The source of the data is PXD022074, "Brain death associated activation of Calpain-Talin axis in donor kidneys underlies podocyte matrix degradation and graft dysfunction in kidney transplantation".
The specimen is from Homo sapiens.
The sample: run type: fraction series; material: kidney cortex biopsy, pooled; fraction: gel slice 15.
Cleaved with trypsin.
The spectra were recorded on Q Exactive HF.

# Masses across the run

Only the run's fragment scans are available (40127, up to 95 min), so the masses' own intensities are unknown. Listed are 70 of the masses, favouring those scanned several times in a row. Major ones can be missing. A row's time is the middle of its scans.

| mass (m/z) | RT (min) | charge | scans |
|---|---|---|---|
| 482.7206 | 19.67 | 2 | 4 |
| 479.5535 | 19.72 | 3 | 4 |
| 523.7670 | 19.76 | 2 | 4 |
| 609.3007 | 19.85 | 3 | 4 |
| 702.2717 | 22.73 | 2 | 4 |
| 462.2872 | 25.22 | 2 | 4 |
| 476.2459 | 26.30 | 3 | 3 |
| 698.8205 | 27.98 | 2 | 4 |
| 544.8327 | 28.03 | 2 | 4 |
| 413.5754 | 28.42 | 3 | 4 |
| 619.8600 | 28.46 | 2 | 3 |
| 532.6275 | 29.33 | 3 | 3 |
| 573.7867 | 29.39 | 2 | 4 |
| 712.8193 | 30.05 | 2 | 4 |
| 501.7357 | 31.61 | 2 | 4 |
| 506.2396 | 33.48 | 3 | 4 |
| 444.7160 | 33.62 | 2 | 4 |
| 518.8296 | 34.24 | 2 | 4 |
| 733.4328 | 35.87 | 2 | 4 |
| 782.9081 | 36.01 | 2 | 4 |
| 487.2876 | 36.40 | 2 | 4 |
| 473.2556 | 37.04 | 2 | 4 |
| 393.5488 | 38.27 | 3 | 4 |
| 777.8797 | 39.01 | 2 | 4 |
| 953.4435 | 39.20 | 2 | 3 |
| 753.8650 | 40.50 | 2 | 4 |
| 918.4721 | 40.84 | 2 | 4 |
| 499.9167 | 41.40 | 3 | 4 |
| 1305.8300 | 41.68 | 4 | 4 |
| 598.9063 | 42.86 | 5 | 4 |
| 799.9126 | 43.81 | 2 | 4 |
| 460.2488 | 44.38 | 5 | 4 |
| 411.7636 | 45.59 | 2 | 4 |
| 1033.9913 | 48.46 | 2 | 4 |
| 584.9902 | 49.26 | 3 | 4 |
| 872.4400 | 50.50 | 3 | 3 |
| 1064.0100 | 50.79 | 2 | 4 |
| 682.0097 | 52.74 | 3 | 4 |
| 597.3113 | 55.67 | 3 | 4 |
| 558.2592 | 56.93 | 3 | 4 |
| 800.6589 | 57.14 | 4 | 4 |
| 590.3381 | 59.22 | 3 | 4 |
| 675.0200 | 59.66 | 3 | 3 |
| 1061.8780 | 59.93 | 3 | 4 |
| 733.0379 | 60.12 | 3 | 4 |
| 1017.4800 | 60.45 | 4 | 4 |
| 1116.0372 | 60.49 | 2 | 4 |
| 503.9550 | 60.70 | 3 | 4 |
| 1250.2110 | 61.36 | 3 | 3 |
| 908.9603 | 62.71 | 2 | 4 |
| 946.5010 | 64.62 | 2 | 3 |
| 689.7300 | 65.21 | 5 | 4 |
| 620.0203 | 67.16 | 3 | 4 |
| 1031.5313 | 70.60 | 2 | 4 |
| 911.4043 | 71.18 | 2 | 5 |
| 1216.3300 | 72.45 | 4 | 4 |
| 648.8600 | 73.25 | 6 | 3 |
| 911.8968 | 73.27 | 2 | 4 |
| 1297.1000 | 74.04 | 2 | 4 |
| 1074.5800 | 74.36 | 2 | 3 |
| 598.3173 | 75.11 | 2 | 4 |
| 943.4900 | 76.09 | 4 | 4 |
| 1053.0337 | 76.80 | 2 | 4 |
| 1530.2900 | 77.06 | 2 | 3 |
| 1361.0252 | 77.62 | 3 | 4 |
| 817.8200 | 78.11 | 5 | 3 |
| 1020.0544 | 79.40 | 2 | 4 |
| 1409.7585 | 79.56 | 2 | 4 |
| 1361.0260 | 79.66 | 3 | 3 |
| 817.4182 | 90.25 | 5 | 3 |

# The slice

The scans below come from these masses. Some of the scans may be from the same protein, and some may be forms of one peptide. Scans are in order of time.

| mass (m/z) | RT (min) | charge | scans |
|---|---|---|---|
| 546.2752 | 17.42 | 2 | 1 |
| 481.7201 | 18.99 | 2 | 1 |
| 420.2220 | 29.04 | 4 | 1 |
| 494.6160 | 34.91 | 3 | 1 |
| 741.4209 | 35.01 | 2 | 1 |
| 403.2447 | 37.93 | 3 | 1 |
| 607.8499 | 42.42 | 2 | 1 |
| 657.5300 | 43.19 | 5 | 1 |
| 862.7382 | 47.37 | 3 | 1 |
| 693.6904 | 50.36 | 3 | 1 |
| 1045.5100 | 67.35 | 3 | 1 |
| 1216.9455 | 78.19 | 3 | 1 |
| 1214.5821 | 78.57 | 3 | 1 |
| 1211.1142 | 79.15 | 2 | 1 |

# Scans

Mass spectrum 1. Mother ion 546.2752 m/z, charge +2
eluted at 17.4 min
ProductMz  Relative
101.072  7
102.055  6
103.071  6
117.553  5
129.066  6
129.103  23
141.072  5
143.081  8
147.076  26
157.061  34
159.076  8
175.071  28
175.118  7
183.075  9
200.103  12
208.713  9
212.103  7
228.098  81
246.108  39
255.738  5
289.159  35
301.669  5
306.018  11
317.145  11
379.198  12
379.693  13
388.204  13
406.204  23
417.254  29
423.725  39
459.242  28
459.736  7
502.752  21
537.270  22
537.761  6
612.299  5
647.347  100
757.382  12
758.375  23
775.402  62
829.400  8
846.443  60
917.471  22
Assigned peaks: 175.118 -> y1 | 289.159 -> y3 | 417.254 -> y4 | 647.347 -> y6 | 775.402 -> y7 | 388.204 -> y7²⁺ | 846.443 -> y8 | 423.725 -> y8²⁺ | 917.471 -> y9 | 459.242 -> y9²⁺ | 502.752 -> y10²⁺ | 175.071 -> b2 | 246.108 -> b3 | 317.145 -> b4 | 757.382 -> y7-H2O | 758.375 -> y7-NH3 | 379.198 -> y7-H2O²⁺ | 379.693 -> y7-NH3²⁺ | 157.061 -> b2-H2O | 228.098 -> b3-H2O | 147.076 -> a2 | 537.270 -> p-H2O²⁺ | 537.761 -> p-NH3²⁺ | 143.081 -> internal AA | 159.076 -> internal SA | 200.103 -> internal AQ | 101.072 -> imm(Q) | 102.055 -> imm(E)
ID: SSAAQTEKGGR [0.99]

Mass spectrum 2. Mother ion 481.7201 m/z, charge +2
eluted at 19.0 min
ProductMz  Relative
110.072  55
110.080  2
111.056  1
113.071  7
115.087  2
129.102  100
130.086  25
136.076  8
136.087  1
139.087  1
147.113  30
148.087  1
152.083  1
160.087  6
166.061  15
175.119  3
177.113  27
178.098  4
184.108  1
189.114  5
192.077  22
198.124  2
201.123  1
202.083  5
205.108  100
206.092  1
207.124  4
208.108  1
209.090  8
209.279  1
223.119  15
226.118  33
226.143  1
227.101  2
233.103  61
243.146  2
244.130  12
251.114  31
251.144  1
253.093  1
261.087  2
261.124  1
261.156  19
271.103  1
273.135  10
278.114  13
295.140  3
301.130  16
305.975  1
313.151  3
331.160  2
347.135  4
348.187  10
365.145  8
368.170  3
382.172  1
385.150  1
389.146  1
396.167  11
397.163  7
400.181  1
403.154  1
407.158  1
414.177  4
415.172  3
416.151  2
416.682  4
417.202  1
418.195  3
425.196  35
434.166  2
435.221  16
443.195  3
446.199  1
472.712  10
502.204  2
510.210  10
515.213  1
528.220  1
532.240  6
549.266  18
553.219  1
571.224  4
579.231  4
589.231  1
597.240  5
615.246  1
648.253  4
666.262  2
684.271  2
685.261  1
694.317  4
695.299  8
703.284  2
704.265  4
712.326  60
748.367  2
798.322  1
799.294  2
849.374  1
Assigned peaks: 147.113 -> y1 | 261.156 -> y2 | 348.187 -> y3 | 435.221 -> y4 | 549.266 -> y5 | 712.326 -> y6 | 425.196 -> y7²⁺ | 251.114 -> b2 | 414.177 -> b3 | 528.220 -> b4 | 615.246 -> b5 | 129.102 -> y1-H2O | 130.086 -> y1-NH3 | 243.146 -> y2-H2O | 244.130 -> y2-NH3 | 331.160 -> y3-NH3 | 418.195 -> y4-NH3 | 532.240 -> y5-NH3 | 694.317 -> y6-H2O | 695.299 -> y6-NH3 | 416.682 -> y7-NH3²⁺ | 233.103 -> b2-H2O | 396.167 -> b3-H2O | 510.210 -> b4-H2O | 597.240 -> b5-H2O | 684.271 -> b6-H2O | 685.261 -> b6-NH3 | 798.322 -> b7-H2O | 799.294 -> b7-NH3 | 223.119 -> a2 | 472.712 -> p-H2O²⁺ | 202.083 -> internal NS | 273.135 -> internal HY-CO | 278.114 -> internal YN | 301.130 -> internal HY | 347.135 -> internal YNS-H2O | 365.145 -> internal YNS | 403.154 -> internal NSSN | 415.172 -> internal HYN | 502.204 -> internal HYNS | 110.072 -> imm(H) | 136.076 -> imm(Y)
ID: (+42.01)-AHYNSSNK [0.90]

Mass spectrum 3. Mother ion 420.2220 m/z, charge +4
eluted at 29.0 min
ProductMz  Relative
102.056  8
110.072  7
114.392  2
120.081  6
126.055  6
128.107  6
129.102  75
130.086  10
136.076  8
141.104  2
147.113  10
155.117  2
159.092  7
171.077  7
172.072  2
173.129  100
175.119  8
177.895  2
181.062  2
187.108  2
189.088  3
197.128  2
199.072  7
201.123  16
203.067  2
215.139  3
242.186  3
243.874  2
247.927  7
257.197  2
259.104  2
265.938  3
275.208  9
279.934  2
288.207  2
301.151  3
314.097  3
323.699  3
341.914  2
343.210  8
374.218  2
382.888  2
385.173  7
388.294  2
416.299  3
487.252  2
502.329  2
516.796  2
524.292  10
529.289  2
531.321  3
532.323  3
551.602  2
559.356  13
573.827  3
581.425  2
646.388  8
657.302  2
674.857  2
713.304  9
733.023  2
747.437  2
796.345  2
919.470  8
Assigned peaks: 147.113 -> y1 | 275.208 -> y2 | 388.294 -> y3 | 502.329 -> y4 | 559.356 -> y5 | 646.388 -> y6 | 323.699 -> y6²⁺ | 747.437 -> y7 | 374.218 -> y7²⁺ | 524.292 -> y10²⁺ | 573.827 -> y11²⁺ | 382.888 -> y11³⁺ | 674.857 -> y13²⁺ | 201.123 -> b2 | 129.102 -> y1-H2O | 130.086 -> y1-NH3 | 257.197 -> y2-H2O | 173.129 -> a2 | 171.077 -> internal TS-H2O | 172.072 -> internal GN | 189.088 -> internal TS | 203.067 -> internal SD | 242.186 -> internal LK | 259.104 -> internal SGN | 301.151 -> internal KGD | 102.056 -> imm(E)
ID: SLESDVKGDTSGNLKK [0.99]

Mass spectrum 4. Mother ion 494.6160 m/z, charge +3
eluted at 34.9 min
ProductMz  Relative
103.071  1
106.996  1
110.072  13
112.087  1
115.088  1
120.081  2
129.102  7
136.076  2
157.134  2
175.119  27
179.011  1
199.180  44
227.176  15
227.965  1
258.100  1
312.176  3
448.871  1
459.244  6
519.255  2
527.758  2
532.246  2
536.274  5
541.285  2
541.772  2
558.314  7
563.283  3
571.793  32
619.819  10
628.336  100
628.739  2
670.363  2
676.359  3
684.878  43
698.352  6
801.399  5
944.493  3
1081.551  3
Assigned peaks: 175.119 -> y1 | 312.176 -> y2 | 459.244 -> y3 | 558.314 -> y4 | 801.399 -> y6 | 536.274 -> y8²⁺ | 571.793 -> y9²⁺ | 628.336 -> y10²⁺ | 684.878 -> y11²⁺ | 227.176 -> b2 | 541.285 -> y4-NH3 | 527.758 -> y8-NH3²⁺ | 563.283 -> y9-NH3²⁺ | 619.819 -> y10-NH3²⁺ | 676.359 -> y11-NH3²⁺ | 199.180 -> a2 | 110.072 -> imm(H) | 112.087 -> imm(R-NH3) | 120.081 -> imm(F)
ID: ILLANRNEVFHR [0.99]

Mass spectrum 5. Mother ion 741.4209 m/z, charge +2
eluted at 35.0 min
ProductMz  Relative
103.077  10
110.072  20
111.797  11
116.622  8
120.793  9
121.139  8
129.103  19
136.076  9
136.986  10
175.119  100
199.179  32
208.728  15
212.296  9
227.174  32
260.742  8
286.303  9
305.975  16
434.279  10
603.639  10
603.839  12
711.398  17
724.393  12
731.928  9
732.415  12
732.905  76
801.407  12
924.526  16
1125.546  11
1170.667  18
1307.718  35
Same neutral mass as scan 4, at another charge and at about the same time. The peaks in common include that scan's b2, y1 and y6.
Assigned peaks: 175.119 -> y1 | 801.407 -> y6 | 227.174 -> b2 | 924.526 -> b8 | 1170.667 -> b10 | 1307.718 -> b11 | 1125.546 -> y9-NH3 | 199.179 -> a2 | 732.415 -> p-H2O²⁺ | 732.905 -> p-NH3²⁺ | 110.072 -> imm(H)
ID: ILLANRNEVFHR [0.90]

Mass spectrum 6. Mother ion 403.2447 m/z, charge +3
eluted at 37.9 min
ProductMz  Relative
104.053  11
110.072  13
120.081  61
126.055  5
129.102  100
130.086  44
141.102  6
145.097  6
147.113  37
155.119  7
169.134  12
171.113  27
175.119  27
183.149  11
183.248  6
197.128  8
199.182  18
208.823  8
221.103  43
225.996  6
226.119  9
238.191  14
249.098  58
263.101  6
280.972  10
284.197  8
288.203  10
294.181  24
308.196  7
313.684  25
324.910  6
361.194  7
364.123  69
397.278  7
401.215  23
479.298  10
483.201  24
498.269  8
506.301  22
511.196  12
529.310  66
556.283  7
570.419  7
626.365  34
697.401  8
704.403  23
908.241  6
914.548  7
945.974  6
Assigned peaks: 147.113 -> y1 | 479.298 -> y4 | 704.403 -> y6 | 914.548 -> y8 | 506.301 -> y9²⁺ | 197.128 -> b2 | 294.181 -> b3 | 129.102 -> y1-H2O | 130.086 -> y1-NH3 | 169.134 -> a2 | 308.196 -> internal PPL | 120.081 -> imm(F)
ID: VPPPLPQFGKK [0.80]; alternatively none of these [0.20]

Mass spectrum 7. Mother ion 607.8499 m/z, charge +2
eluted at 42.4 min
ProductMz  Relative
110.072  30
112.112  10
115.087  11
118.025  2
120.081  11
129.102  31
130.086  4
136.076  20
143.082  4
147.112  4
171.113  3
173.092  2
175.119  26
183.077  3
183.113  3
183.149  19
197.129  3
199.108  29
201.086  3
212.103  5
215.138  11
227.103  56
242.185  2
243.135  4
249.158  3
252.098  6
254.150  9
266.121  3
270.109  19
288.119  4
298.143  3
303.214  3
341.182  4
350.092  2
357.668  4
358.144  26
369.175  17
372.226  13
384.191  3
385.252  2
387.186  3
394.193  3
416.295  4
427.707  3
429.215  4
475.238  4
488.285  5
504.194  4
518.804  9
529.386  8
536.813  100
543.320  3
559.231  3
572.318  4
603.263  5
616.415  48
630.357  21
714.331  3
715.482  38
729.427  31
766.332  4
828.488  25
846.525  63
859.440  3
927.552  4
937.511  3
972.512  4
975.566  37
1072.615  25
Assigned peaks: 175.119 -> y1 | 303.214 -> y2 | 416.295 -> y3 | 529.386 -> y4 | 616.415 -> y5 | 715.482 -> y6 | 846.525 -> y7 | 975.566 -> y8 | 488.285 -> y8²⁺ | 1072.615 -> y9 | 536.813 -> y9²⁺ | 143.082 -> b2 | 369.175 -> b4 | 115.087 -> a2 | 341.182 -> a4 | 199.108 -> internal PE-CO | 227.103 -> internal PE | 242.185 -> internal LK | 298.143 -> internal APE | 358.144 -> internal PEM
ID: AAPEMVSLLKR [0.99]

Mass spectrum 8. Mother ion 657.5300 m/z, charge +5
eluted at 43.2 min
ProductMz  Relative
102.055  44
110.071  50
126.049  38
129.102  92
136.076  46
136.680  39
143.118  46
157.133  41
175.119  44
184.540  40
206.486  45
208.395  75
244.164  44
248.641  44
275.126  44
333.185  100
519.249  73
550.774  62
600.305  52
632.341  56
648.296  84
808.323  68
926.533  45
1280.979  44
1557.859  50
Assigned peaks: 175.119 -> y1 | 333.185 -> y3 | 519.249 -> y5 | 648.296 -> y6 | 808.323 -> y7 | 275.126 -> b2 | 632.341 -> internal PSKYGV | 102.055 -> imm(E) | 110.071 -> imm(H) | 136.076 -> imm(Y)
ID: HHGQEGSILVTKVEEPSKYGVVVC(+57.02)EADTGR isolated at M+2 [0.55]; alternatively none of these [0.45]

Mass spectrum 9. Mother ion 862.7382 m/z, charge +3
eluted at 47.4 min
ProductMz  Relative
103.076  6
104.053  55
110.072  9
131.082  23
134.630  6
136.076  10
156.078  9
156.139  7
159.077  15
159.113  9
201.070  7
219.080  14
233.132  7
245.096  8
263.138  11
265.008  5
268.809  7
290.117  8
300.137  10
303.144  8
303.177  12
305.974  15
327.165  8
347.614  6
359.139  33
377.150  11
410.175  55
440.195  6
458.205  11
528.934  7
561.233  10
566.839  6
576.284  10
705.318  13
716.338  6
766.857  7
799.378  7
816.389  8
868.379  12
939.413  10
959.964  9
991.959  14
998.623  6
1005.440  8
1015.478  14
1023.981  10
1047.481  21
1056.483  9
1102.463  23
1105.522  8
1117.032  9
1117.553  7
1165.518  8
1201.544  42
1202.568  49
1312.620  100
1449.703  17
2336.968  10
Assigned peaks: 303.177 -> y2 | 705.318 -> y6 | 868.379 -> y7 | 939.413 -> y8 | 1312.620 -> y11 | 991.959 -> y17²⁺ | 1105.522 -> y19²⁺ | 159.077 -> b2 | 290.117 -> b3 | 377.150 -> b4 | 716.338 -> y12-H2O²⁺ | 959.964 -> y17-CH4SO²⁺ | 1047.481 -> y18-NH3²⁺ | 359.139 -> b4-H2O | 458.205 -> b5-H2O | 131.082 -> a2 | 201.070 -> internal MS-H2O | 219.080 -> internal MS | 104.053 -> imm(M) | 110.072 -> imm(H) | 136.076 -> imm(Y)
ID: SAMSVQSSLVM(+15.99)HPIYAYGSEEQR [0.99]

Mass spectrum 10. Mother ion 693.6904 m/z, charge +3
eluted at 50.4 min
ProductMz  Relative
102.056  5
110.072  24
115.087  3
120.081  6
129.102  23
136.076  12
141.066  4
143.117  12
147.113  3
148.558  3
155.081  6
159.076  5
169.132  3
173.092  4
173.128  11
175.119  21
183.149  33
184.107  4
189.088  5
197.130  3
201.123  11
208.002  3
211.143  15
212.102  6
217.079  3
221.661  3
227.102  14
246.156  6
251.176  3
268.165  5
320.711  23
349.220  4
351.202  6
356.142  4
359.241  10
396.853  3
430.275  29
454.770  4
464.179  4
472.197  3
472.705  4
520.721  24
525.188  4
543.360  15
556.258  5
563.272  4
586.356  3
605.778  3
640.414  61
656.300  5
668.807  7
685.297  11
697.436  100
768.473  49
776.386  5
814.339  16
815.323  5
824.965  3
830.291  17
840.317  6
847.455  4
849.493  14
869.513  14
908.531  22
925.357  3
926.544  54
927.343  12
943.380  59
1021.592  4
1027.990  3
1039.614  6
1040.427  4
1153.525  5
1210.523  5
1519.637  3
Assigned peaks: 175.119 -> y1 | 246.156 -> y2 | 359.241 -> y3 | 430.275 -> y4 | 543.360 -> y5 | 640.414 -> y6 | 320.711 -> y6²⁺ | 697.436 -> y7 | 349.220 -> y7²⁺ | 768.473 -> y8 | 869.513 -> y9 | 926.544 -> y10 | 1039.614 -> y11 | 201.123 -> b2 | 556.258 -> b5 | 685.297 -> b6 | 814.339 -> b7 | 943.380 -> b8 | 472.197 -> b8²⁺ | 1040.427 -> b9 | 520.721 -> b9²⁺ | 1153.525 -> b10 | 1210.523 -> b11 | 605.778 -> b11²⁺ | 656.300 -> b12²⁺ | 908.531 -> y10-H2O | 454.770 -> y10-H2O²⁺ | 925.357 -> b8-H2O | 173.128 -> a2 | 141.066 -> internal GT-H2O | 155.081 -> internal GP | 159.076 -> internal GT | 173.092 -> internal TA | 183.149 -> internal PL-CO | 211.143 -> internal PL | 227.102 -> internal EP | 268.165 -> internal PLG | 356.142 -> internal EEP | 102.056 -> imm(E) | 110.072 -> imm(H)
ID: ISMSHEEEPLGTAGPLALAR [0.99]

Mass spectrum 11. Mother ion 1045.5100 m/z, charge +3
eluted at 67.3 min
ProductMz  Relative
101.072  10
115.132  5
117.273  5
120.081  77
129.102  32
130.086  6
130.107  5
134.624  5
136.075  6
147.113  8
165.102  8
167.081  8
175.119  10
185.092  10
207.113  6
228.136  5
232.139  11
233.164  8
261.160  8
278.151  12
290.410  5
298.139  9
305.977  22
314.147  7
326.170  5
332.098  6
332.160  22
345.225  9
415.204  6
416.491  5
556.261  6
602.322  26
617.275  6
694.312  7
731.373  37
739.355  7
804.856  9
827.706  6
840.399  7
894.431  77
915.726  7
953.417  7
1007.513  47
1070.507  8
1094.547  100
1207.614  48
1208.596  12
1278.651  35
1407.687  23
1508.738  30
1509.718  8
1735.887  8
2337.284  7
Assigned peaks: 175.119 -> y1 | 232.139 -> y2 | 345.225 -> y3 | 602.322 -> y5 | 731.373 -> y6 | 894.431 -> y7 | 1007.513 -> y8 | 1094.547 -> y9 | 1207.614 -> y10 | 1278.651 -> y11 | 1407.687 -> y12 | 1508.738 -> y13 | 1735.887 -> y15 | 739.355 -> b6 | 840.399 -> b7 | 804.856 -> b14-NH3²⁺ | 101.072 -> a1 | 228.136 -> internal NL | 120.081 -> imm(F) | 136.075 -> imm(Y)
ID: QDGKYFTQGNC(+57.02)VNLTEALSLYEEQLGR isolated at M+1 [0.90]; alternatively QDGKYFTQGN(+0.98)C(+57.02)VNLTEALSLYEEQLGR [0.05]
Either deamidation, or the instrument picked a heavier isotope.

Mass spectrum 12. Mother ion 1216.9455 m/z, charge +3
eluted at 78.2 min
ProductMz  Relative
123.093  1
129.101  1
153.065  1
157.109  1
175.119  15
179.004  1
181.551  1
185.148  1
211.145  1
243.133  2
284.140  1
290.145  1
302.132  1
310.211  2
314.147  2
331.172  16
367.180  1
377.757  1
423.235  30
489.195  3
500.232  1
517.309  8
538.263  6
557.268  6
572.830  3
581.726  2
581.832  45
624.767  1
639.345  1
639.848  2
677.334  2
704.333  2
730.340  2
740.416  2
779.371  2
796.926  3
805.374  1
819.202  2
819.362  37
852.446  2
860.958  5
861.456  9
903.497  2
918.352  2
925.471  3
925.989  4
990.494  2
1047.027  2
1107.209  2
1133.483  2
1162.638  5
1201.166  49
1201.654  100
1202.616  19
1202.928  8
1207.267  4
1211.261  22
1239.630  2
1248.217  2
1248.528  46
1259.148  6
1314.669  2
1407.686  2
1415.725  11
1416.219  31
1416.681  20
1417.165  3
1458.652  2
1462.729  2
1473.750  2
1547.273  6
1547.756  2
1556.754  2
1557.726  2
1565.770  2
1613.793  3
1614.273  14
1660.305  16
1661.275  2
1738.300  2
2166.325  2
Assigned peaks: 175.119 -> y1 | 423.235 -> y3 | 538.263 -> y4 | 517.309 -> y8²⁺ | 1162.638 -> y9 | 581.832 -> y9²⁺ | 639.345 -> y10²⁺ | 796.926 -> y13²⁺ | 860.958 -> y14²⁺ | 925.471 -> y15²⁺ | 1201.166 -> y20²⁺ | 1415.725 -> y23²⁺ | 331.172 -> b3 | 557.268 -> b5 | 704.333 -> b6 | 819.362 -> b7 | 1133.483 -> b9 | 1248.528 -> b10 | 624.767 -> b10²⁺ | 1458.652 -> b12 | 1557.726 -> b13 | 779.371 -> b13²⁺ | 1613.793 -> b27²⁺ | 157.109 -> y1-H2O | 677.334 -> y5-NH3 | 903.497 -> y7-NH3 | 572.830 -> y9-H2O²⁺ | 1462.729 -> y12-NH3 | 852.446 -> y14-NH3²⁺ | 314.147 -> b3-NH3 | 1547.273 -> b26-H2O²⁺ | 1547.756 -> b26-NH3²⁺ | 1211.261 -> p-NH3³⁺ | 211.145 -> internal PL | 243.133 -> internal LE | 310.211 -> internal PLV | 489.195 -> internal PEFD | 500.232 -> internal LEEQ | 639.848 -> y10²⁺ 13C | 861.456 -> y14²⁺ 13C | 1416.219 -> y23²⁺ 13C
ID: SSRPEFDWQDPLVLEEQLTTDEILIRDTFR [0.99]

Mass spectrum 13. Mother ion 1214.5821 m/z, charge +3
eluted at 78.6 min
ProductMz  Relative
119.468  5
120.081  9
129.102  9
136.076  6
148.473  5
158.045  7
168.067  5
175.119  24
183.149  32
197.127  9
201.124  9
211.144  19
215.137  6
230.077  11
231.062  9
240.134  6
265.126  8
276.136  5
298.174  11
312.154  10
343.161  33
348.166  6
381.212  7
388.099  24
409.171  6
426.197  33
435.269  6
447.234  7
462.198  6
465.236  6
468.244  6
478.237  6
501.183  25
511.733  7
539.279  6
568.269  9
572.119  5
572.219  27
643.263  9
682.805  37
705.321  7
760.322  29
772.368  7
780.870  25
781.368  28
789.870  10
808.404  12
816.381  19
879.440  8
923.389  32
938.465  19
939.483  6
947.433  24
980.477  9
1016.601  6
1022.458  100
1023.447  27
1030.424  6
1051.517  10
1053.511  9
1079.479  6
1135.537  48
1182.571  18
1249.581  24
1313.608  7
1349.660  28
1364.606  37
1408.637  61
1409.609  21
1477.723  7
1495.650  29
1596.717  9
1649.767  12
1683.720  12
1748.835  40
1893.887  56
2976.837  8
Assigned peaks: 175.119 -> y1 | 435.269 -> y3 | 938.465 -> y7 | 1053.511 -> y8 | 1408.637 -> y11 | 1495.650 -> y12 | 1596.717 -> y13 | 1683.720 -> y14 | 1893.887 -> y16 | 947.433 -> y16²⁺ | 760.322 -> b6 | 923.389 -> b7 | 462.198 -> b7²⁺ | 1022.458 -> b8 | 511.733 -> b8²⁺ | 1135.537 -> b9 | 568.269 -> b9²⁺ | 1249.581 -> b10 | 1364.606 -> b11 | 682.805 -> b11²⁺ | 1477.723 -> b12 | 789.870 -> b13²⁺ | 1649.767 -> b14 | 1748.835 -> b15 | 780.870 -> b13-H2O²⁺ | 781.368 -> b13-NH3²⁺ | 816.381 -> b14-H2O²⁺ | 183.149 -> internal PI-CO | 197.127 -> internal VP | 201.124 -> internal IS | 211.144 -> internal PI | 215.137 -> internal LT | 230.077 -> internal ND | 298.174 -> internal PIS | 343.161 -> internal IND | 120.081 -> imm(F) | 136.076 -> imm(Y)
ID: (+26.02)-EGREFDYVINDLTAVPISTSPEEDSTWEFLR [0.55]; alternatively none of these [0.45]

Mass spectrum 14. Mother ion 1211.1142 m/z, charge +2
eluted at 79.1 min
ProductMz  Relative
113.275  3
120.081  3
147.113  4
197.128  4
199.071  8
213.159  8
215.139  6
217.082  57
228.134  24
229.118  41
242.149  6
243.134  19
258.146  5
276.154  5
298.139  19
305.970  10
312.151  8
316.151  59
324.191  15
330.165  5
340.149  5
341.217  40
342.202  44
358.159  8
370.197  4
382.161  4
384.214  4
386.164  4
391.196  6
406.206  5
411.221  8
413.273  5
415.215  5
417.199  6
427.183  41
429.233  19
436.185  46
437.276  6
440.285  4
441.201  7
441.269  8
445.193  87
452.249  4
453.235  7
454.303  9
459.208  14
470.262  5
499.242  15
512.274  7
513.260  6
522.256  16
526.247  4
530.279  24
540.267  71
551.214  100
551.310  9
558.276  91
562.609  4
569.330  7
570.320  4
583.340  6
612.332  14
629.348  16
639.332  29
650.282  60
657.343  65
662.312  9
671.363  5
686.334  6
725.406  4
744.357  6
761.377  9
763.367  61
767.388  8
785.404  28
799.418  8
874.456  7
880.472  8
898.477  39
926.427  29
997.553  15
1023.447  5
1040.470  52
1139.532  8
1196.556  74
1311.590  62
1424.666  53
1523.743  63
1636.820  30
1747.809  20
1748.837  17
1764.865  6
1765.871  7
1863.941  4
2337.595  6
Assigned peaks: 147.113 -> y1 | 276.154 -> y2 | 436.185 -> y3 | 551.214 -> y4 | 650.282 -> y5 | 763.367 -> y6 | 926.427 -> y7 | 1040.470 -> y8 | 1139.532 -> y9 | 1196.556 -> y10 | 1311.590 -> y11 | 1424.666 -> y12 | 1523.743 -> y13 | 1636.820 -> y14 | 1764.865 -> y15 | 1863.941 -> y16 | 217.082 -> b2 | 316.151 -> b3 | 445.193 -> b4 | 558.276 -> b5 | 657.343 -> b6 | 785.404 -> b7 | 898.477 -> b8 | 997.553 -> b9 | 258.146 -> y2-H2O | 1023.447 -> y8-NH3 | 199.071 -> b2-H2O | 298.139 -> b3-H2O | 427.183 -> b4-H2O | 540.267 -> b5-H2O | 639.332 -> b6-H2O | 767.388 -> b7-H2O | 880.472 -> b8-H2O | 417.199 -> a4 | 530.279 -> a5 | 629.348 -> a6 | 213.159 -> internal LV | 215.139 -> internal EL-CO | 228.134 -> internal VQ | 229.118 -> internal EV | 242.149 -> internal QI | 243.134 -> internal EL | 324.191 -> internal VEL-H2O | 340.149 -> internal EVE-H2O | 341.217 -> internal LVQ | 342.202 -> internal VEL | 358.159 -> internal EVE | 386.164 -> internal DGVN | 391.196 -> internal NYL | 440.285 -> internal VQIV | 441.269 -> internal VELV | 454.303 -> internal LVQI | 470.262 -> internal ELVQ | 1765.871 -> y15 13C
ID: SEVELVQIVIDGVNYLVDC(+57.02)EK [0.99]

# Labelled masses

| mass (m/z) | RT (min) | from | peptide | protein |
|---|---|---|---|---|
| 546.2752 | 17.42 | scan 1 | SSAAQTEKGGR | GCDH |
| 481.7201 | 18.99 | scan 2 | (+42.01)-AHYNSSNK | GCDH |
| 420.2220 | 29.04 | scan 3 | SLESDVKGDTSGNLKK | ANXA13 |
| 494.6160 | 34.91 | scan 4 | ILLANRNEVFHR | GCDH |
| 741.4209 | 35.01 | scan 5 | ILLANRNEVFHR | GCDH |
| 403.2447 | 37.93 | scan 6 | VPPPLPQFGKK (uncertain) | CKMT2, if the peptide is right |
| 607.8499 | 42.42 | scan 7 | AAPEMVSLLKR | GCDH |
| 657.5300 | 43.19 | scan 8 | HHGQEGSILVTKVEEPSKYGVVVC(+57.02)EADTGR isolated at M+2 (uncertain) | GMPPB, if the peptide is right |
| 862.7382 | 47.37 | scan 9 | SAMSVQSSLVM(+15.99)HPIYAYGSEEQR | GCDH |
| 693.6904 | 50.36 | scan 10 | ISMSHEEEPLGTAGPLALAR | GMPPB |
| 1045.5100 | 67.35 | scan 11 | QDGKYFTQGNC(+57.02)VNLTEALSLYEEQLGR isolated at M+1 | SMS |
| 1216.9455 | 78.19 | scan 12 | SSRPEFDWQDPLVLEEQLTTDEILIRDTFR | GCDH |
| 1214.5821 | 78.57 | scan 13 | (+26.02)-EGREFDYVINDLTAVPISTSPEEDSTWEFLR (uncertain) | SMS, if the peptide is right |
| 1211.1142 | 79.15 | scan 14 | SEVELVQIVIDGVNYLVDC(+57.02)EK | CKMT2 |

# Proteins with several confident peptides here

- Scans 1, 2, 4, 5, 7, 9 and 12: 6 peptides of Glutaryl-CoA dehydrogenase, mitochondrial (GCDH, Q92947). These scans cover residues 25-35, 43-72, 83-94, 139-161, 195-202 and 362-372 of its 438 residues.